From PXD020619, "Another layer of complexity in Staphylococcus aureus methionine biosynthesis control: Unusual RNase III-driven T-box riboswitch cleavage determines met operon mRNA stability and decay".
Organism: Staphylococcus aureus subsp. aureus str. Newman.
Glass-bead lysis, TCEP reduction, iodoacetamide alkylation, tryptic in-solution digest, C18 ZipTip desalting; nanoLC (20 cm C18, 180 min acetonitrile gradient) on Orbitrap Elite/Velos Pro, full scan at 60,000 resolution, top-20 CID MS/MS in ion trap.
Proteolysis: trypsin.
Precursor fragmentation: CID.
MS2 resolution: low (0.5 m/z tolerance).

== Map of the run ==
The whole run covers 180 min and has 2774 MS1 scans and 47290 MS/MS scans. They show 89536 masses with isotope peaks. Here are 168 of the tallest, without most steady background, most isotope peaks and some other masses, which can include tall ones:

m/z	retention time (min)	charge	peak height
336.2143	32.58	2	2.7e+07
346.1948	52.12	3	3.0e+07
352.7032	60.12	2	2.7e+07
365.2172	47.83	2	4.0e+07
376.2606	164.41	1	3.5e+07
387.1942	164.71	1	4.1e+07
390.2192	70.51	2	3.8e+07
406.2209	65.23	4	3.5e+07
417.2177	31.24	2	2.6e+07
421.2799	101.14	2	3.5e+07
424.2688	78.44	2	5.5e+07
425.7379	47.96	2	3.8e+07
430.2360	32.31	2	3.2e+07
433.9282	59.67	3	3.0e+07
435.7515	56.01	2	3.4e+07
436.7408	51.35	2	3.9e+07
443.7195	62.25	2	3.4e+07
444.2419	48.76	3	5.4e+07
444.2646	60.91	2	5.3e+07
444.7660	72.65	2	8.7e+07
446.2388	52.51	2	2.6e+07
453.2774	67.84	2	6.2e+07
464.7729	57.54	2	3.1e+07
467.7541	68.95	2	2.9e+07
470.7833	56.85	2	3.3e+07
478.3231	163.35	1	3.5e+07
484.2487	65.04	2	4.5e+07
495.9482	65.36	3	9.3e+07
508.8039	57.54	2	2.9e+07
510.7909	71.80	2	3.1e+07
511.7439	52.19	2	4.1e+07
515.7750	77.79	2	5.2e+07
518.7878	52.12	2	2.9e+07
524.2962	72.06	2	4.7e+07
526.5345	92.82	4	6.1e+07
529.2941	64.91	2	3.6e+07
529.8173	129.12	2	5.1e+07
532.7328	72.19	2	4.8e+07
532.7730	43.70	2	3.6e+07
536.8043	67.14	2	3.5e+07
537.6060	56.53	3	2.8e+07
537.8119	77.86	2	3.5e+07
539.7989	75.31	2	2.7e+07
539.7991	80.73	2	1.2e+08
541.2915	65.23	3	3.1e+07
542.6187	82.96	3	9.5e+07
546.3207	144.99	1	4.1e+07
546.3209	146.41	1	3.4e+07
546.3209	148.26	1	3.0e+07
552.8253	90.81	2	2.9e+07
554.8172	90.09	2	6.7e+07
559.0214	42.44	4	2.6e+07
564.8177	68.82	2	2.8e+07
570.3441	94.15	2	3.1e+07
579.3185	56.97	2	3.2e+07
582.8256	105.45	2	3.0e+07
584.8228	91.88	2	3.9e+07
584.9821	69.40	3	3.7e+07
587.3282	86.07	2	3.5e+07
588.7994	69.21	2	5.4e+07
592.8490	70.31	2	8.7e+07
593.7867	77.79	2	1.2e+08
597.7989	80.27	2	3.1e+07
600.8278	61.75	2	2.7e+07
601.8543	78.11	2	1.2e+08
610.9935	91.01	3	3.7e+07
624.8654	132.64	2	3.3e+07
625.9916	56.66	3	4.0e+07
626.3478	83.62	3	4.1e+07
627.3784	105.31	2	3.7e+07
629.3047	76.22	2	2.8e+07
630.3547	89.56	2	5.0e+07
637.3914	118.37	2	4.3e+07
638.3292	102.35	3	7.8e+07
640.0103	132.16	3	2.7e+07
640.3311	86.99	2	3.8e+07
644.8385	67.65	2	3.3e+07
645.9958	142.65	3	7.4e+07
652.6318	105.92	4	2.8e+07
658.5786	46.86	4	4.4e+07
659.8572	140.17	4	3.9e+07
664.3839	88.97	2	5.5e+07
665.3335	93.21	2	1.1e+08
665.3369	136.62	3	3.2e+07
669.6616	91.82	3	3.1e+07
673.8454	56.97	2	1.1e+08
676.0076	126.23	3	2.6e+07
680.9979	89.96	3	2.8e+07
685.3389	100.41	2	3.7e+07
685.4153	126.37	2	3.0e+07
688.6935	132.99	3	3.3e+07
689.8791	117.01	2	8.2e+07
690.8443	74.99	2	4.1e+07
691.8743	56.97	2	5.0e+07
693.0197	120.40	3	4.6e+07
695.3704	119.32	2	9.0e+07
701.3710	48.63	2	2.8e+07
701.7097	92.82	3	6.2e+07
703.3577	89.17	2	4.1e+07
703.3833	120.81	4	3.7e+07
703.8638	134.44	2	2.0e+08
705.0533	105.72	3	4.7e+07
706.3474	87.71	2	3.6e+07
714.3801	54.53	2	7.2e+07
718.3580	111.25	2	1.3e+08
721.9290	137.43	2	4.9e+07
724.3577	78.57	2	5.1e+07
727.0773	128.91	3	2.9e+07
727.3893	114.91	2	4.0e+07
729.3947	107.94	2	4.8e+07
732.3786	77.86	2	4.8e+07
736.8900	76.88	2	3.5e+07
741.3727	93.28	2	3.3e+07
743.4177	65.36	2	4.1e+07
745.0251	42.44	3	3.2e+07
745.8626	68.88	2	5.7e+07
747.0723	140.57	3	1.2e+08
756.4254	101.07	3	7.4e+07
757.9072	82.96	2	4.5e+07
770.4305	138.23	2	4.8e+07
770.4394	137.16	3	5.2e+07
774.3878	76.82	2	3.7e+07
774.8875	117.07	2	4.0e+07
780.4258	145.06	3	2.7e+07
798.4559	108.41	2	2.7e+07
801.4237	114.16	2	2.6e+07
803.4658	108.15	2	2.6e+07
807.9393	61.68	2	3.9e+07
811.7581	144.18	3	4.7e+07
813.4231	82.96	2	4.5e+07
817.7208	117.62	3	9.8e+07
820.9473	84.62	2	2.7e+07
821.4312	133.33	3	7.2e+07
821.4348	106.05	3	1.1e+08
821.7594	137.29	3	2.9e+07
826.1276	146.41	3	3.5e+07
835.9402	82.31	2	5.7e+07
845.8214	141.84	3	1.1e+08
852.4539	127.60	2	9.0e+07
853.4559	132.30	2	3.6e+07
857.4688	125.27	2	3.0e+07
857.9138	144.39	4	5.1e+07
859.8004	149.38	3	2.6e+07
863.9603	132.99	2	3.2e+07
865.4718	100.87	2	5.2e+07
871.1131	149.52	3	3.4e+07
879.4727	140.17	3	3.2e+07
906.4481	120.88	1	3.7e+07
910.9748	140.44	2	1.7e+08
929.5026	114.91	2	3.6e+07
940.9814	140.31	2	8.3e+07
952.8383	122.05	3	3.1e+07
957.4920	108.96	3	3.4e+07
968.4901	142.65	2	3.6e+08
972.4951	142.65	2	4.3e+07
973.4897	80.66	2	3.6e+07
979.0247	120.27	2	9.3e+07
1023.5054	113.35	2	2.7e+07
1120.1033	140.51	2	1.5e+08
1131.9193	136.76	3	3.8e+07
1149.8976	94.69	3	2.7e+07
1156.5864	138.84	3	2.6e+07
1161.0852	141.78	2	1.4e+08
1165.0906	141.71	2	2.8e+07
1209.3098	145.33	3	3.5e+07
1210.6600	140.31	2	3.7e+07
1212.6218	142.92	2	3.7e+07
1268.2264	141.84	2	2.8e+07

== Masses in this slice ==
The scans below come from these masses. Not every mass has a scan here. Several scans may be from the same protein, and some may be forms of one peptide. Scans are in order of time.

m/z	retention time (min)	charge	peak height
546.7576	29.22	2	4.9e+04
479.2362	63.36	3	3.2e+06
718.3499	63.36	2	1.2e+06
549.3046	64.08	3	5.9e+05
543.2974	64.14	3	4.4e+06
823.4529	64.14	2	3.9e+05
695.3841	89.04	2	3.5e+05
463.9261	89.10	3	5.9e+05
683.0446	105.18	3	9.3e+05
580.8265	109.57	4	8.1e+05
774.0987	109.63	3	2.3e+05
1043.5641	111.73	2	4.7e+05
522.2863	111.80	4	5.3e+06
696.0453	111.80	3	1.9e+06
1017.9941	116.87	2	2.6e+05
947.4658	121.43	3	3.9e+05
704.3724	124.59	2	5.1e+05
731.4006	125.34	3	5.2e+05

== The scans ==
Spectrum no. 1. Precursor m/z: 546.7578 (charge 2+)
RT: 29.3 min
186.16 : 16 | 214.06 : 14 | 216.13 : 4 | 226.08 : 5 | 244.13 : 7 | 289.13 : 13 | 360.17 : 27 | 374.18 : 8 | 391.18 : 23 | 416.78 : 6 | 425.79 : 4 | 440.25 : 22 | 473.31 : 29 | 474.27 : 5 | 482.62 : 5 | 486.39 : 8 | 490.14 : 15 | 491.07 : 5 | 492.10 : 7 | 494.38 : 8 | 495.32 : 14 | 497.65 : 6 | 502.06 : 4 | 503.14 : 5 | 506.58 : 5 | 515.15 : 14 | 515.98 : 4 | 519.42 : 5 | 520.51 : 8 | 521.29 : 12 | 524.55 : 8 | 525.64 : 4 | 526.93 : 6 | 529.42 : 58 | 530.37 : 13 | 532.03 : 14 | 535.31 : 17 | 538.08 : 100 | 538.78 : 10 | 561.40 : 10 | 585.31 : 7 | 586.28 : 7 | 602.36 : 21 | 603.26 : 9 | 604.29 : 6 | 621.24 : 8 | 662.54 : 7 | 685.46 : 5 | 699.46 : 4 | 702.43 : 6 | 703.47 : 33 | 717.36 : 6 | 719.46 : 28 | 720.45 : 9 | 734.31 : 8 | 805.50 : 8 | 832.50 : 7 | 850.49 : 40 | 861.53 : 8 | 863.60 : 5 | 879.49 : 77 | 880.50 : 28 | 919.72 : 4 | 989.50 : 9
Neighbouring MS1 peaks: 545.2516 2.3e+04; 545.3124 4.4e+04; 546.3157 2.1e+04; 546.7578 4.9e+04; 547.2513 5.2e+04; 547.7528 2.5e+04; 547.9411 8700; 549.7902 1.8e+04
Candidate sequences:
  (cam)-GVC(cam)GTAVSER	fair
Protein: Uncharacterized protein (NWMN_1612, A0A0H3K914), if the peptide is right
Interpreted peaks: y3 at 391.18, y4 at 490.14, y5 at 561.40, y7 at 719.46, y7^2 at 360.17, y8 at 879.49, y8^2 at 440.25, b2 at 214.06, b5 at 532.03, y4-NH3 at 473.31, b6-H2O at 585.31, a2 at 186.16, parent-H2O^2 at 538.08, y4-NH3+i at 474.27, y4+i at 491.07, y7+i at 720.45, y8+i at 880.50

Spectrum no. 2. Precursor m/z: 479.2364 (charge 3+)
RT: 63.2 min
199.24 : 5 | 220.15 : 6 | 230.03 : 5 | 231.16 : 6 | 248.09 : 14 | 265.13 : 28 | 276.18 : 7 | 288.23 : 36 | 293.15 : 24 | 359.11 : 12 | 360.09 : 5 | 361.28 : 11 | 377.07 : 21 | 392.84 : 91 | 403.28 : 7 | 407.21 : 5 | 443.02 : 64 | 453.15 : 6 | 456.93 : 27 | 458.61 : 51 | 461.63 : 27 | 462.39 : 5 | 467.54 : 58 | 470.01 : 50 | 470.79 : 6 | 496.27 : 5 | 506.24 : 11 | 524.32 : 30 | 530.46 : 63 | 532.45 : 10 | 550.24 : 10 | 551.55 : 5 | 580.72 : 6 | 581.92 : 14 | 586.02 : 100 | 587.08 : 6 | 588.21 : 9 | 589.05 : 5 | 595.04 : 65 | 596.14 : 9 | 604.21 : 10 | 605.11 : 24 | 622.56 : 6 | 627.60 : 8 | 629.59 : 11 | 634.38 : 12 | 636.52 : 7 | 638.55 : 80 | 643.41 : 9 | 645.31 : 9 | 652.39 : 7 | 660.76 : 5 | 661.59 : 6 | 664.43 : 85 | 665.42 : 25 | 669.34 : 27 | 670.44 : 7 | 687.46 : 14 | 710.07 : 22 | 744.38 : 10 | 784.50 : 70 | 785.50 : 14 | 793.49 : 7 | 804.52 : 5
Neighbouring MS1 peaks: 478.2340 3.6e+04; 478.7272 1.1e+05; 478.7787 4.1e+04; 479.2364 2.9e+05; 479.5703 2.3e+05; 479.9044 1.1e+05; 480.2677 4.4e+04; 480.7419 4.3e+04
Candidate sequences:
  C(cam)SEFKPYYLTK	firm
Protein: HTH-type transcriptional regulator SarR (sarR, Q7A2M3)
Interpreted peaks: y3 at 361.28, y5 at 687.46, y6 at 784.50, y6^2 at 392.84, y8^2 at 530.46, y10^2 at 638.55, b3 at 377.07, b5 at 652.39, b10^2 at 645.31, b3-H2O at 359.11, a2 at 220.15, y2 or b2 at 248.09, y7^2 or b7^2 at 456.93, b4-H2O or y4-H2O at 506.24, y4 or b4 at 524.32, b9-H2O^2 or y9-H2O^2 at 586.02, y9^2 or b9^2 at 595.04, y6+i at 785.50

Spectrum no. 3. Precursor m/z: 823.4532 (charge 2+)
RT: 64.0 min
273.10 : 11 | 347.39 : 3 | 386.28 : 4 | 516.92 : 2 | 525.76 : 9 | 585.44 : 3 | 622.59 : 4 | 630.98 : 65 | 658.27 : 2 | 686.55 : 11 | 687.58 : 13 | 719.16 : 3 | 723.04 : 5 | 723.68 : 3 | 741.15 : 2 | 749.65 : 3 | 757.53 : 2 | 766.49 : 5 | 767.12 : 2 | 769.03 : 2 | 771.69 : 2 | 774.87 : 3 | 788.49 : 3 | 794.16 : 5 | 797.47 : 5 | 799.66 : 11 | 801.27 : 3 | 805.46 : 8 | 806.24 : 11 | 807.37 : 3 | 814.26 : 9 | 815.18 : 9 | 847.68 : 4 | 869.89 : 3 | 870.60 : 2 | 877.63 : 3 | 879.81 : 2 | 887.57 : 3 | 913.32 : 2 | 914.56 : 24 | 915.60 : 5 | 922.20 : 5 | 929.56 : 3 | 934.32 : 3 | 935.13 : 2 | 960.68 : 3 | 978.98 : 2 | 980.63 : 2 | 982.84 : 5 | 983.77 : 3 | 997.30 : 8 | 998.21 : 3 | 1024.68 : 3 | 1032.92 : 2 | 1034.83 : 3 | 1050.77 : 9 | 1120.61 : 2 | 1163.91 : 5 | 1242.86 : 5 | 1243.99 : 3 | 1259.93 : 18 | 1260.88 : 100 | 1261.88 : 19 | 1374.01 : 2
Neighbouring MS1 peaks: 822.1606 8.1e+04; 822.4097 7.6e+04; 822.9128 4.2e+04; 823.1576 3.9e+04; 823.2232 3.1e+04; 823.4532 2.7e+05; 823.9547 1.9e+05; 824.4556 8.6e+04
Candidate sequences:
  NSAIPLK(+8)DLTNTNAR(+10)	firm
Protein: 2,3,4,5-tetrahydropyridine-2,6-dicarboxylate N-acetyltransferase (dapH, Q9EZ10)
Interpreted peaks: y5 at 585.44, y6 at 686.55, y7 at 799.66, y8 at 914.56, y9 at 1050.77, y9^2 at 525.76, y10 at 1163.91, y11 at 1260.88, y11^2 at 630.98, y12 at 1374.01, y12^2 at 687.58, b3 at 273.10, b4 at 386.28, b8 at 847.68, b9 at 960.68, y9-H2O at 1032.92, y11-H2O at 1242.86, b12-NH3 at 1259.93, y8+i at 915.60, y11-H2O+i at 1243.99, y11+i at 1261.88

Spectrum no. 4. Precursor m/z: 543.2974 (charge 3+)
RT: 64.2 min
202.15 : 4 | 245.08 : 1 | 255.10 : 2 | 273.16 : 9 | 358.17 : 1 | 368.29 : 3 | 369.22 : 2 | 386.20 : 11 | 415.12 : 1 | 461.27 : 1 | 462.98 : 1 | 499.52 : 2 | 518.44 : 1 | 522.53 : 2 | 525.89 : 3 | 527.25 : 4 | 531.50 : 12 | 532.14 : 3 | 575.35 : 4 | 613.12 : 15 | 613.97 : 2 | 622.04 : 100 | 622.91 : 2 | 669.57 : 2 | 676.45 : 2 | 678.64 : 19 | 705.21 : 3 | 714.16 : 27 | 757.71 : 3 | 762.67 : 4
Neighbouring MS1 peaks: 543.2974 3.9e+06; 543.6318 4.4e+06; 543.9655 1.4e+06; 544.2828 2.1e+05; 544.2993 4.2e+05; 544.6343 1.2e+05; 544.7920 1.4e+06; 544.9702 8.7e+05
Relative to scan 3, this peptide measures about 18.02 Da lighter. Shared peaks include scan 3's b3 and b4. Moved by the same mass, divided by the ion's charge: that scan's y11^2 to 622.04, y12^2 to 678.64.
Candidate sequences:
  NSAIPLKDLTNTNAR	firm
Protein: 2,3,4,5-tetrahydropyridine-2,6-dicarboxylate N-acetyltransferase (dapH, Q9EZ10)
Interpreted peaks: y4 at 461.27, y5 at 575.35, y6 at 676.45, y11^2 at 622.04, y12^2 at 678.64, y13^2 at 714.16, y14^2 at 757.71, b2 at 202.15, b3 at 273.16, b4 at 386.20, b10^2 at 527.25, y11-H2O^2 at 613.12, y12-H2O^2 at 669.57, b4-H2O at 368.29

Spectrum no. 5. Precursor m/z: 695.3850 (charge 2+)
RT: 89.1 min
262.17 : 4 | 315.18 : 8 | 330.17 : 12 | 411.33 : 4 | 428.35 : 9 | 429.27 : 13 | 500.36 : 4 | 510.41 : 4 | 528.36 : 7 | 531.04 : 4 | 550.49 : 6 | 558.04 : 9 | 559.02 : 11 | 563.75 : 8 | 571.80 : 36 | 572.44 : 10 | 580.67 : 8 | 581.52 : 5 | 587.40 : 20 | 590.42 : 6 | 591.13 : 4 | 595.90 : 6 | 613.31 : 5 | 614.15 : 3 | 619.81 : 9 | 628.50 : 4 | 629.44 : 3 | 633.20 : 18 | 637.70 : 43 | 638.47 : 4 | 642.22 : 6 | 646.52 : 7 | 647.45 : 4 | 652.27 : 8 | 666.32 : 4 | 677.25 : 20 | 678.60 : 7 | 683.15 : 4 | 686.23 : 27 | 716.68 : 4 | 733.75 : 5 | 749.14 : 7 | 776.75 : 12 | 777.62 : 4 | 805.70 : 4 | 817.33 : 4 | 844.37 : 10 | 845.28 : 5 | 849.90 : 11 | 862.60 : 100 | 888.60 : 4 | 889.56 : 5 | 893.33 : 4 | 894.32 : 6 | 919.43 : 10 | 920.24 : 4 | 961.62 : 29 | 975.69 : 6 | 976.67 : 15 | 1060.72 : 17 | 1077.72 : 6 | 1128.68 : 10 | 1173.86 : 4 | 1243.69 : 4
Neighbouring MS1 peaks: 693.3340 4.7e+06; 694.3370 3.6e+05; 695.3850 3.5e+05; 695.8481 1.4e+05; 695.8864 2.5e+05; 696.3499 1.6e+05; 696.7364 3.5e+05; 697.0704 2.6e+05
Candidate sequences:
  SEIVVPIFKDDK	firm
Protein: Uncharacterized protein (NWMN_1612, A0A0H3K914)
Interpreted peaks: y2 at 262.17, y7 at 862.60, y8 at 961.62, y9 at 1060.72, y9^2 at 531.04, y10 at 1173.86, y10^2 at 587.40, b3 at 330.17, b4 at 429.27, b5 at 528.36, b10 at 1128.68, b11 at 1243.69, b4-H2O at 411.33, b5-H2O at 510.41, a5 at 500.36, y5 or y11^2 at 652.27, parent-H2O^2 at 686.23

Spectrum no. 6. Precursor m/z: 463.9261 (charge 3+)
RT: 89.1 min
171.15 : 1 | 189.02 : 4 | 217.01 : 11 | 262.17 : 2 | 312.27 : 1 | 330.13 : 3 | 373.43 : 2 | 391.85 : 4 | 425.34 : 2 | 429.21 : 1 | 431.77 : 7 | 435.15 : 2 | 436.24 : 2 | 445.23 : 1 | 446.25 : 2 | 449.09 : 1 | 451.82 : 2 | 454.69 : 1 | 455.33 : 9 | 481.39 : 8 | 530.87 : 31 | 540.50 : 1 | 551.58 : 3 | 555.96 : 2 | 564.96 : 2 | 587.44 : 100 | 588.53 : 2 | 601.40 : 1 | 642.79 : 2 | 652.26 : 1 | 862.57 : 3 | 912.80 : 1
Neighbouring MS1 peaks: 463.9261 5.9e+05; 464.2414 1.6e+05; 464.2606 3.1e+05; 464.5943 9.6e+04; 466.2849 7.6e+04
The same neutral mass as scan 5, at another charge and at about the same time. Shared peaks include scan 5's b3, y7, y9^2 and y10^2.
Candidate sequences:
  SEIVVPIFKDDK	firm
Protein: Uncharacterized protein (NWMN_1612, A0A0H3K914)
Interpreted peaks: y7 at 862.57, y7^2 at 431.77, y8^2 at 481.39, y9^2 at 530.87, y10^2 at 587.44, y10^3 at 391.85, b2 at 217.01, b3 at 330.13

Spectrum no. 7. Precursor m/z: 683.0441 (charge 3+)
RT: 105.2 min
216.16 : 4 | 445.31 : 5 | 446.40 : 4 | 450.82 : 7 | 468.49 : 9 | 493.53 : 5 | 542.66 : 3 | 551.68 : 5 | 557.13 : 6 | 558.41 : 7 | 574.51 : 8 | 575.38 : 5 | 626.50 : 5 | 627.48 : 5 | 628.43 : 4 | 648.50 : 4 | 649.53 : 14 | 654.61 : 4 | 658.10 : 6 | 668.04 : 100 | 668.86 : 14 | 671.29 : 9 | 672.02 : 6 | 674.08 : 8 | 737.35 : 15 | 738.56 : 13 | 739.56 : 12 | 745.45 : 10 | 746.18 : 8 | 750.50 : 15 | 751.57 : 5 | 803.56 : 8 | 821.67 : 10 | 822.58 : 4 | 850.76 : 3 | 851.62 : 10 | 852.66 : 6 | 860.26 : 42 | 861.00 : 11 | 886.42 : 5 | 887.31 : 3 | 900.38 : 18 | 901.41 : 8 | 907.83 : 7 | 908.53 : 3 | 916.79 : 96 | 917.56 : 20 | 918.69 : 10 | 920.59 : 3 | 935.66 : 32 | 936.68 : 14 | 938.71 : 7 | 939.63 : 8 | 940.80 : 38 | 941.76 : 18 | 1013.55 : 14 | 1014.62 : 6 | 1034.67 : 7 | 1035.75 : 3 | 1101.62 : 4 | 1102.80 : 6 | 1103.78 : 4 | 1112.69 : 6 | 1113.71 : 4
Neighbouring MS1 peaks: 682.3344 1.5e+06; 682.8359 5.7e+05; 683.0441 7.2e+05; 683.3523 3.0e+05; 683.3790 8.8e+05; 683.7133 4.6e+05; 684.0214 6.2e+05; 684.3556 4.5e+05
Candidate sequences:
  SKINDINDLVNATFQVKK	firm
Protein: HTH-type transcriptional regulator SarR (sarR, Q7A2M3)
Interpreted peaks: y6 at 750.50, y7 at 821.67, y8 at 935.66, y8^2 at 468.49, y9 at 1034.67, y10^2 at 574.51, y13^2 at 745.45, y15^2 at 860.26, y16^2 at 916.79, b2 at 216.16, b5 at 558.41, b6 at 671.29, b8 at 900.38, b8^2 at 450.82, b9 at 1013.55, b10 at 1112.69, b10^2 at 557.13, y5 or b12^2 at 649.53, y6+i at 751.57, y7+i at 822.58, b8+i at 901.41, y8+i at 936.68, b9+i at 1014.62, y9+i at 1035.75, b10+i at 1113.71

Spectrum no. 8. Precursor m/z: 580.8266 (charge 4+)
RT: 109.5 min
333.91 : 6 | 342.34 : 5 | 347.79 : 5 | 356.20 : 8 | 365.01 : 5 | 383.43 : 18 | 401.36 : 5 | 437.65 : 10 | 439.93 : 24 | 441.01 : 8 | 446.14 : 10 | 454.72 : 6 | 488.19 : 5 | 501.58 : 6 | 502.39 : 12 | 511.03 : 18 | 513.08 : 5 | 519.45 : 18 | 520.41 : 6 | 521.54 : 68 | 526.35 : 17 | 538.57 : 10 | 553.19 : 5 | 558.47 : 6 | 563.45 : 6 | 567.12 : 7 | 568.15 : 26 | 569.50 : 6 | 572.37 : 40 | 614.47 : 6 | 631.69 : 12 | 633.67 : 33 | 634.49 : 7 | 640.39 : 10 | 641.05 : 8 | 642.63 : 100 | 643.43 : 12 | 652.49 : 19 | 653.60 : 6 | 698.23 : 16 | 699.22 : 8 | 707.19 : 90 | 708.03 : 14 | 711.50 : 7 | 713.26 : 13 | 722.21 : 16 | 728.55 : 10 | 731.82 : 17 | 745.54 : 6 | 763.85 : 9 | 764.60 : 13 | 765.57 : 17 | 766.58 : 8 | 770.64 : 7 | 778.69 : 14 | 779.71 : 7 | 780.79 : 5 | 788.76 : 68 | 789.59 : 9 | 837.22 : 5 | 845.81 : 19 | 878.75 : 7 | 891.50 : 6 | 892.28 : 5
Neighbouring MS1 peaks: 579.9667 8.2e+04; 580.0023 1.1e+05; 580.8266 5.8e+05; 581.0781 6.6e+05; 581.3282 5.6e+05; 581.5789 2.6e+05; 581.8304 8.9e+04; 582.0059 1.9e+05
Candidate sequences:
  KKFNLNYEEIYILNHILR	firm
Protein: HTH-type transcriptional regulator SarR (sarR, Q7A2M3)
Interpreted peaks: y3 at 401.36, y4 at 538.57, y5 at 652.49, y6 at 765.57, y7 at 878.75, y7^2 at 439.93, y8^2 at 521.54, y10^2 at 642.63, y11^2 at 707.19, y12^2 at 788.76, y12^3 at 526.35, y13^2 at 845.81, y17^3 at 731.82, b6 at 745.54, b10^2 at 640.39, b11^2 at 722.21, b12^2 at 778.69, b5-NH3 at 614.47, b6-NH3 at 728.55, y6^2 or y3-H2O at 383.43, b8^2 or b12^3 at 519.45, y5+i at 653.60, y6+i at 766.58

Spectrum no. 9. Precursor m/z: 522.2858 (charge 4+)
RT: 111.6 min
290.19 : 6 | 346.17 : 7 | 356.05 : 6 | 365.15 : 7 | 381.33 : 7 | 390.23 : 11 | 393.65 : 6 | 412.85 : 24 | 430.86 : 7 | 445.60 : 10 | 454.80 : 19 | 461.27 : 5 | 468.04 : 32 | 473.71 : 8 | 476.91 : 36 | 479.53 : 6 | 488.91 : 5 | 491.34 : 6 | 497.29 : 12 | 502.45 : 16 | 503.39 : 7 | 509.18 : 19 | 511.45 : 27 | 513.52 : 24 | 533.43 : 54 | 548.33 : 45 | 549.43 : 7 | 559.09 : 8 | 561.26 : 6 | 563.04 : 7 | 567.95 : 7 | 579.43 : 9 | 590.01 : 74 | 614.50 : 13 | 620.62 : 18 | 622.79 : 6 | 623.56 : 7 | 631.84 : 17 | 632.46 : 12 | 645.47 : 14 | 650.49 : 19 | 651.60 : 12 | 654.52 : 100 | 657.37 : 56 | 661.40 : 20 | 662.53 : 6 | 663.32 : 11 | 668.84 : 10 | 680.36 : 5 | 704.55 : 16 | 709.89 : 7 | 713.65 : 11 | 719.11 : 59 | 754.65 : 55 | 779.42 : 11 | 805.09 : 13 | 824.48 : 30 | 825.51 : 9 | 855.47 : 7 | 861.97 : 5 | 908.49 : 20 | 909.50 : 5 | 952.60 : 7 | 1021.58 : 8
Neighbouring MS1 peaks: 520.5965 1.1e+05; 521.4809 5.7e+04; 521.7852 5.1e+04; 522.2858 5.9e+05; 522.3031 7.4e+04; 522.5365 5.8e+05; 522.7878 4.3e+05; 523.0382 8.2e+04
Candidate sequences:
  VQHLTAEEIIQYISDAKK	firm
Protein: 2,3,4,5-tetrahydropyridine-2,6-dicarboxylate N-acetyltransferase (dapH, Q9EZ10)
Interpreted peaks: y3 at 346.17, y5 at 548.33, y6 at 661.40, y7 at 824.48, y7^2 at 412.85, y8 at 952.60, y8^2 at 476.91, y9^2 at 533.43, y10^2 at 590.01, y11^2 at 654.52, y12^2 at 719.11, y13^2 at 754.65, y16^3 at 620.62, y17^3 at 663.32, b3 at 365.15, b5 at 579.43, b5^2 at 290.19, b6 at 650.49, b7 at 779.42, b7^2 at 390.23, b8 at 908.49, b8^2 at 454.80, b9 at 1021.58, b9^2 at 511.45, b10^2 at 567.95, b11^2 at 631.84, b12^2 at 713.65, y11-H2O^2 at 645.47, y12-H2O^2 at 709.89, b5-H2O at 561.26, b9-H2O^2 at 502.45, b12-H2O^2 at 704.55, y5+i at 549.43, y6+i at 662.53, y7+i at 825.51, b8+i at 909.50

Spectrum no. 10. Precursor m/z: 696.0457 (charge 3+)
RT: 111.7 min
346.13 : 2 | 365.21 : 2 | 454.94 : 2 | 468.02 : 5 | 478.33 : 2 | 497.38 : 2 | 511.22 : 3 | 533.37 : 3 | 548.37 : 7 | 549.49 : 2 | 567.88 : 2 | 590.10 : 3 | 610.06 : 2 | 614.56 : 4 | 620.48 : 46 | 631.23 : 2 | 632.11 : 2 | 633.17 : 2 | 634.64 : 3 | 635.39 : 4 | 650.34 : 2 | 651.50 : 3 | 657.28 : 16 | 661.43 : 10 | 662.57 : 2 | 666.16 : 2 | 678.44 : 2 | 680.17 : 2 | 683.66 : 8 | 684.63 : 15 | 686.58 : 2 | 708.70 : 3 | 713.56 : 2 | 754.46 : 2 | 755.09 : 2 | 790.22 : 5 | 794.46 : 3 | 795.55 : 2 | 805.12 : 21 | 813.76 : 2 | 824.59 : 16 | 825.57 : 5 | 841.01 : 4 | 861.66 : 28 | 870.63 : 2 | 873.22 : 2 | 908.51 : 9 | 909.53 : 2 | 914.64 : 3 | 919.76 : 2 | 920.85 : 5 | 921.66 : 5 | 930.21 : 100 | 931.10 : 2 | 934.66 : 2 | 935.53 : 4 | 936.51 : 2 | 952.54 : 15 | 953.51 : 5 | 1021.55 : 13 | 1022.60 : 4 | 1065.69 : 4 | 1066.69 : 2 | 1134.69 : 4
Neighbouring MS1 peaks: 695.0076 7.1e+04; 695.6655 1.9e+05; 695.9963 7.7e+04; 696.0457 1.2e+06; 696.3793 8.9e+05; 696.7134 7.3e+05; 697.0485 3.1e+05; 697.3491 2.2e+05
Same neutral mass as scan 9, in a different charge state and at about the same time. The peaks in common include that scan's y5, y6, y7, y8, y9^2, y10^2, y13^2 and y16^3.
Candidate sequences:
  VQHLTAEEIIQYISDAKK	firm
Protein: 2,3,4,5-tetrahydropyridine-2,6-dicarboxylate N-acetyltransferase (dapH, Q9EZ10)
Interpreted peaks: y5 at 548.37, y6 at 661.43, y7 at 824.59, y8 at 952.54, y9 at 1065.69, y9^2 at 533.37, y10^2 at 590.10, y13^2 at 754.46, y14^2 at 805.12, y15^2 at 861.66, y16^2 at 930.21, y16^3 at 620.48, b3 at 365.21, b8 at 908.51, b9 at 1021.55, b10 at 1134.69, b10^2 at 567.88, b12^2 at 713.56, y8-NH3 at 935.53, y17-H2O^3 at 657.28, y5+i at 549.49, y6+i at 662.57, y7+i at 825.57, b8+i at 909.53, y8-NH3+i at 936.51, y8+i at 953.51, b9+i at 1022.60, y9+i at 1066.69

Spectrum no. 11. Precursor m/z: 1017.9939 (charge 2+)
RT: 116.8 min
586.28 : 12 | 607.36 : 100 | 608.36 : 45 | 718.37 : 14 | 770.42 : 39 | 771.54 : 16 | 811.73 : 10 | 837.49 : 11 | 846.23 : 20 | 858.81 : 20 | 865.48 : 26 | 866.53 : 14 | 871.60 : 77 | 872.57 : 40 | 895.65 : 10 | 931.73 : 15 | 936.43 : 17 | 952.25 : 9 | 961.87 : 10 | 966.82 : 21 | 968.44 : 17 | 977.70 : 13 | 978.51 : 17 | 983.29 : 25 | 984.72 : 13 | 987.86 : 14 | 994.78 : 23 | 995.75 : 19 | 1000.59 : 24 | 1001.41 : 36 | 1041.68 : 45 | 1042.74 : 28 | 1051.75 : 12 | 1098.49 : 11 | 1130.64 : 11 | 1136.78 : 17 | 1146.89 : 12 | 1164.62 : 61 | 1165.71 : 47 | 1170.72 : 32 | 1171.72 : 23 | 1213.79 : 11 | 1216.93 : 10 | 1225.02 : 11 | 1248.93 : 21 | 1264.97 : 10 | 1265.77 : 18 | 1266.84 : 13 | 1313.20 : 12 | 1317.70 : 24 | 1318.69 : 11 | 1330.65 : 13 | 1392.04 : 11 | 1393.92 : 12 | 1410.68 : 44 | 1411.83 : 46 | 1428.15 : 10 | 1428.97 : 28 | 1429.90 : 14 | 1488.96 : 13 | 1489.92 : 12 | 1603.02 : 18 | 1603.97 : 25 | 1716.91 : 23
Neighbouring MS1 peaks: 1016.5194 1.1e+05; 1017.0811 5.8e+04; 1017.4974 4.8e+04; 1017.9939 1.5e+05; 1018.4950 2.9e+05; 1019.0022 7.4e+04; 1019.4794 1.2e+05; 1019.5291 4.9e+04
Candidate sequences:
  (cam)-VYLNGNFEGITYPESFK	fair
Protein: 2,3,4,5-tetrahydropyridine-2,6-dicarboxylate N-acetyltransferase (dapH, Q9EZ10), if the peptide is right
Interpreted peaks: y5 at 607.36, y6 at 770.42, y7 at 871.60, y8 at 984.72, y9 at 1041.68, y10 at 1170.72, y11 at 1317.70, y13 at 1488.96, y14 at 1603.02, y15^2 at 858.81, b6 at 718.37, b7 at 865.48, b9 at 1051.75, b10 at 1164.62, b11 at 1265.77, b12 at 1428.97, b12-H2O at 1410.68, b12-NH3 at 1411.83, a7 at 837.49, b5-H2O or y10^2 at 586.28, y5+i at 608.36, y6+i at 771.54, b7+i at 866.53, y7+i at 872.57, y9+i at 1042.74, b10+i at 1165.71, y10+i at 1171.72, b11+i at 1266.84, y11+i at 1318.69, b12+i at 1429.90, y13+i at 1489.92

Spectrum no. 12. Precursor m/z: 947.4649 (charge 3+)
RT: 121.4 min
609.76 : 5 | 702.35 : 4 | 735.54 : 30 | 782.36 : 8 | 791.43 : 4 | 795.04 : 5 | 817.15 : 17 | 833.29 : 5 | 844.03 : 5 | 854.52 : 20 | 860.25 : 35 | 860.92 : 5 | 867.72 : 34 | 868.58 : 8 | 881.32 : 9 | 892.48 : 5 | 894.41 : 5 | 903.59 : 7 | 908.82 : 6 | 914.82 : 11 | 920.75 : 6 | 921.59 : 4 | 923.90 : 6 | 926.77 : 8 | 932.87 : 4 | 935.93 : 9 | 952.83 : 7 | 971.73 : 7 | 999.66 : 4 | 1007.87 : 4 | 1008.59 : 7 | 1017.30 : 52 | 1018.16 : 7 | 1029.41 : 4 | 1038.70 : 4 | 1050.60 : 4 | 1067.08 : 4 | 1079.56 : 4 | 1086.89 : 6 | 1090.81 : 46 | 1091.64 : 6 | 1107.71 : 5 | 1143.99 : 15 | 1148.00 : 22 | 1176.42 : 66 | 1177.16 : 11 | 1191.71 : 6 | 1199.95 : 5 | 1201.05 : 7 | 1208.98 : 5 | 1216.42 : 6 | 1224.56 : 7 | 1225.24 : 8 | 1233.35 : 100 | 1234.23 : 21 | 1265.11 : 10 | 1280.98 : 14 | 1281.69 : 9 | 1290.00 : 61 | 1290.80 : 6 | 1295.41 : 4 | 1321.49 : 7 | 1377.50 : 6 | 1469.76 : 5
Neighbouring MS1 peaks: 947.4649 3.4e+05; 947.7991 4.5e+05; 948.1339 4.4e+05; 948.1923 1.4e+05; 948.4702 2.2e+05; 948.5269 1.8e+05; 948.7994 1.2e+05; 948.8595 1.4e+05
Candidate sequences:
  VYLNGNFEGITYPESFKVFGSEQSK	firm
Protein: 2,3,4,5-tetrahydropyridine-2,6-dicarboxylate N-acetyltransferase (dapH, Q9EZ10)
Interpreted peaks: y7 at 782.36, y8 at 881.32, y13 at 1469.76, y13^2 at 735.54, y14^2 at 817.15, y15^2 at 867.72, y18^2 at 1017.30, y19^2 at 1090.81, y20^2 at 1148.00, y21^2 at 1176.42, y22^2 at 1233.35, y23^2 at 1290.00, y23^3 at 860.25, b10 at 1107.71, y24^3 or y16-H2O^2 at 914.82, y23-H2O^2 or y23-NH3^2 at 1280.98

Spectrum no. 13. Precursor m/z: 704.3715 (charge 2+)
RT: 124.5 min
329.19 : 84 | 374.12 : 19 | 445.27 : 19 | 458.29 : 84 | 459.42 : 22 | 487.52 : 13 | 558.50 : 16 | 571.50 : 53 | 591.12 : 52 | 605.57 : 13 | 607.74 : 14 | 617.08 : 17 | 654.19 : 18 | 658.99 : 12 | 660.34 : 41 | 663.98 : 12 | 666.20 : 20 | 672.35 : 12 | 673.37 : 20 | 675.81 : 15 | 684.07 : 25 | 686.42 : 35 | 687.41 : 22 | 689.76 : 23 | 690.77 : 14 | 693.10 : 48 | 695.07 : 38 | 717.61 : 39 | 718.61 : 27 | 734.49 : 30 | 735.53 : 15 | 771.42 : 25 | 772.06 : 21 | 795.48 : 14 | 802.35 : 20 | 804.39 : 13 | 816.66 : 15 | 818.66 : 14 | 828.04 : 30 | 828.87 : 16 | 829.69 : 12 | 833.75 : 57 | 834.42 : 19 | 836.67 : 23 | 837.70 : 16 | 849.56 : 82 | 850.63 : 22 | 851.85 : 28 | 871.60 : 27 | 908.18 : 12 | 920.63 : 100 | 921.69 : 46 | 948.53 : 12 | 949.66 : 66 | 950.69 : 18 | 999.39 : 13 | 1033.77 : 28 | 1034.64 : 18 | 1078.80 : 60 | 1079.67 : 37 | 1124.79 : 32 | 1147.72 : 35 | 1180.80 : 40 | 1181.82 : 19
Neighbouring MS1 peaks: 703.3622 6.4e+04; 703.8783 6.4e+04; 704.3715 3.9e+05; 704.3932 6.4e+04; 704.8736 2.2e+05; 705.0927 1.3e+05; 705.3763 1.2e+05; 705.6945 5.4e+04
Candidate sequences:
  (cam)-LISELEEYIKN	speculative
Protein: HTH-type transcriptional regulator SarR (sarR, Q7A2M3), if the peptide is right
Interpreted peaks: y3 at 374.12, y6 at 795.48, y9 at 1124.79, b7 at 871.60, b9 at 1147.72, parent-H2O^2 at 695.07

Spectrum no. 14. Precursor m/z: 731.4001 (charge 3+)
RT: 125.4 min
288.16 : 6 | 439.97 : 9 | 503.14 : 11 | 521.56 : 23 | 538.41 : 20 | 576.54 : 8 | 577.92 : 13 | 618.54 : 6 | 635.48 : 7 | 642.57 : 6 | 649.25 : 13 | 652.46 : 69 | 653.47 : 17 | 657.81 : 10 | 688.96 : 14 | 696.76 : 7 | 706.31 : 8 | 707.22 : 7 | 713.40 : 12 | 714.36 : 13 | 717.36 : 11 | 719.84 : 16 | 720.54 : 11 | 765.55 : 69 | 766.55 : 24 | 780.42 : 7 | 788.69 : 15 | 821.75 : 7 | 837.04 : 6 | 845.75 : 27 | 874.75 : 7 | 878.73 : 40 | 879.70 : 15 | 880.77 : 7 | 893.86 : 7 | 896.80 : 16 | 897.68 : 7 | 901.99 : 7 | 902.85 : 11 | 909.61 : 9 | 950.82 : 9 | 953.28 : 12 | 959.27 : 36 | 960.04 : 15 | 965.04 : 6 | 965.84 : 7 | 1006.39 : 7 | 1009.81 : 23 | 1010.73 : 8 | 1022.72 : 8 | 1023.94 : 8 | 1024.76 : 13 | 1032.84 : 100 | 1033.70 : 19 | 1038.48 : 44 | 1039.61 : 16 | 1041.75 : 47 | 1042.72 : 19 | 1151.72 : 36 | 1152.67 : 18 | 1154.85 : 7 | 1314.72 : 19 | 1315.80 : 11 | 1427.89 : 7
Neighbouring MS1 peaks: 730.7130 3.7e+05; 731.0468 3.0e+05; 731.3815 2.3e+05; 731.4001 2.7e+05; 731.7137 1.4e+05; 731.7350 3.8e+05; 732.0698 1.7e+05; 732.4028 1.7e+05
Compared with scan 8, the neutral mass is about 128.10 Da lighter. Shared peaks include scan 8's y5, y6, y7, y7^2, y8^2, y10^2, y12^2 and y13^2. Moved by the same mass, divided by the ion's charge: that scan's b10^2 to 576.54 (b9^2 here), b11^2 to 657.81 (b10^2 here), b12^2 to 714.36 (b11^2 here), y17^3 to 688.96 (y16^3 here).
Candidate sequences:
  KFNLNYEEIYILNHILR	firm
Protein: HTH-type transcriptional regulator SarR (sarR, Q7A2M3)
Interpreted peaks: y2 at 288.16, y4 at 538.41, y5 at 652.46, y6 at 765.55, y7 at 878.73, y7^2 at 439.97, y8 at 1041.75, y8^2 at 521.56, y9 at 1154.85, y9^2 at 577.92, y10^2 at 642.57, y12^2 at 788.69, y13^2 at 845.75, y14^2 at 901.99, y15^2 at 959.27, y16^2 at 1032.84, y16^3 at 688.96, b6 at 780.42, b7 at 909.61, b8 at 1038.48, b9 at 1151.72, b9^2 at 576.54, b10 at 1314.72, b10^2 at 657.81, b11 at 1427.89, b11^2 at 714.36, b14^2 at 896.80, b15^2 at 953.28, b16^2 at 1009.81, y5-NH3 at 635.48, y5+i at 653.47, y6+i at 766.55, y7+i at 879.70, b8+i at 1039.61, y8+i at 1042.72, b9+i at 1152.67, b10+i at 1315.80

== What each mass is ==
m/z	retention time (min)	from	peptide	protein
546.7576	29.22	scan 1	(cam)-GVC(cam)GTAVSER (uncertain)	Uncharacterized protein (A0A0H3K914), if the peptide is right
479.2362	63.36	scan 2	C(cam)SEFKPYYLTK	sarR
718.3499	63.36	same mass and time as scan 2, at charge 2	C(cam)SEFKPYYLTK	sarR
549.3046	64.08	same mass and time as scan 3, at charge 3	NSAIPLK(+8)DLTNTNAR(+10)	dapH
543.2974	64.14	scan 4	NSAIPLKDLTNTNAR	dapH
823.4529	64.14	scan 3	NSAIPLK(+8)DLTNTNAR(+10)	dapH
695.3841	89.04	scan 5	SEIVVPIFKDDK	Uncharacterized protein (A0A0H3K914)
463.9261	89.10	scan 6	SEIVVPIFKDDK	Uncharacterized protein (A0A0H3K914)
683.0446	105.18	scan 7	SKINDINDLVNATFQVKK	sarR
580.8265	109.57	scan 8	KKFNLNYEEIYILNHILR	sarR
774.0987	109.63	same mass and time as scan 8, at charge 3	KKFNLNYEEIYILNHILR	sarR
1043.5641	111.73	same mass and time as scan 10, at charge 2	VQHLTAEEIIQYISDAKK	dapH
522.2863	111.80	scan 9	VQHLTAEEIIQYISDAKK	dapH
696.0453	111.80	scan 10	VQHLTAEEIIQYISDAKK	dapH
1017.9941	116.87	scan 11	(cam)-VYLNGNFEGITYPESFK (uncertain)	dapH, if the peptide is right
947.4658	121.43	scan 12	VYLNGNFEGITYPESFKVFGSEQSK	dapH
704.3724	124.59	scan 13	(cam)-LISELEEYIKN (only a guess)	sarR, if the peptide is right
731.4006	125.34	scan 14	KFNLNYEEIYILNHILR	sarR

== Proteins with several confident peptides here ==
- Scans 2, 7, 8 and 14: 4 peptides of HTH-type transcriptional regulator SarR (sarR, Q7A2M3). These scans cover residues 2-19, 26-43 and 57-67 of its 115 residues. Scan 13 may belong here too.
- Scans 3, 4, 9, 10 and 12: 3 peptides of 2,3,4,5-tetrahydropyridine-2,6-dicarboxylate N-acetyltransferase (dapH, Q9EZ10). These scans cover residues 2-19, 25-49 and 80-94 of its 239 residues. Scan 11 may belong here too.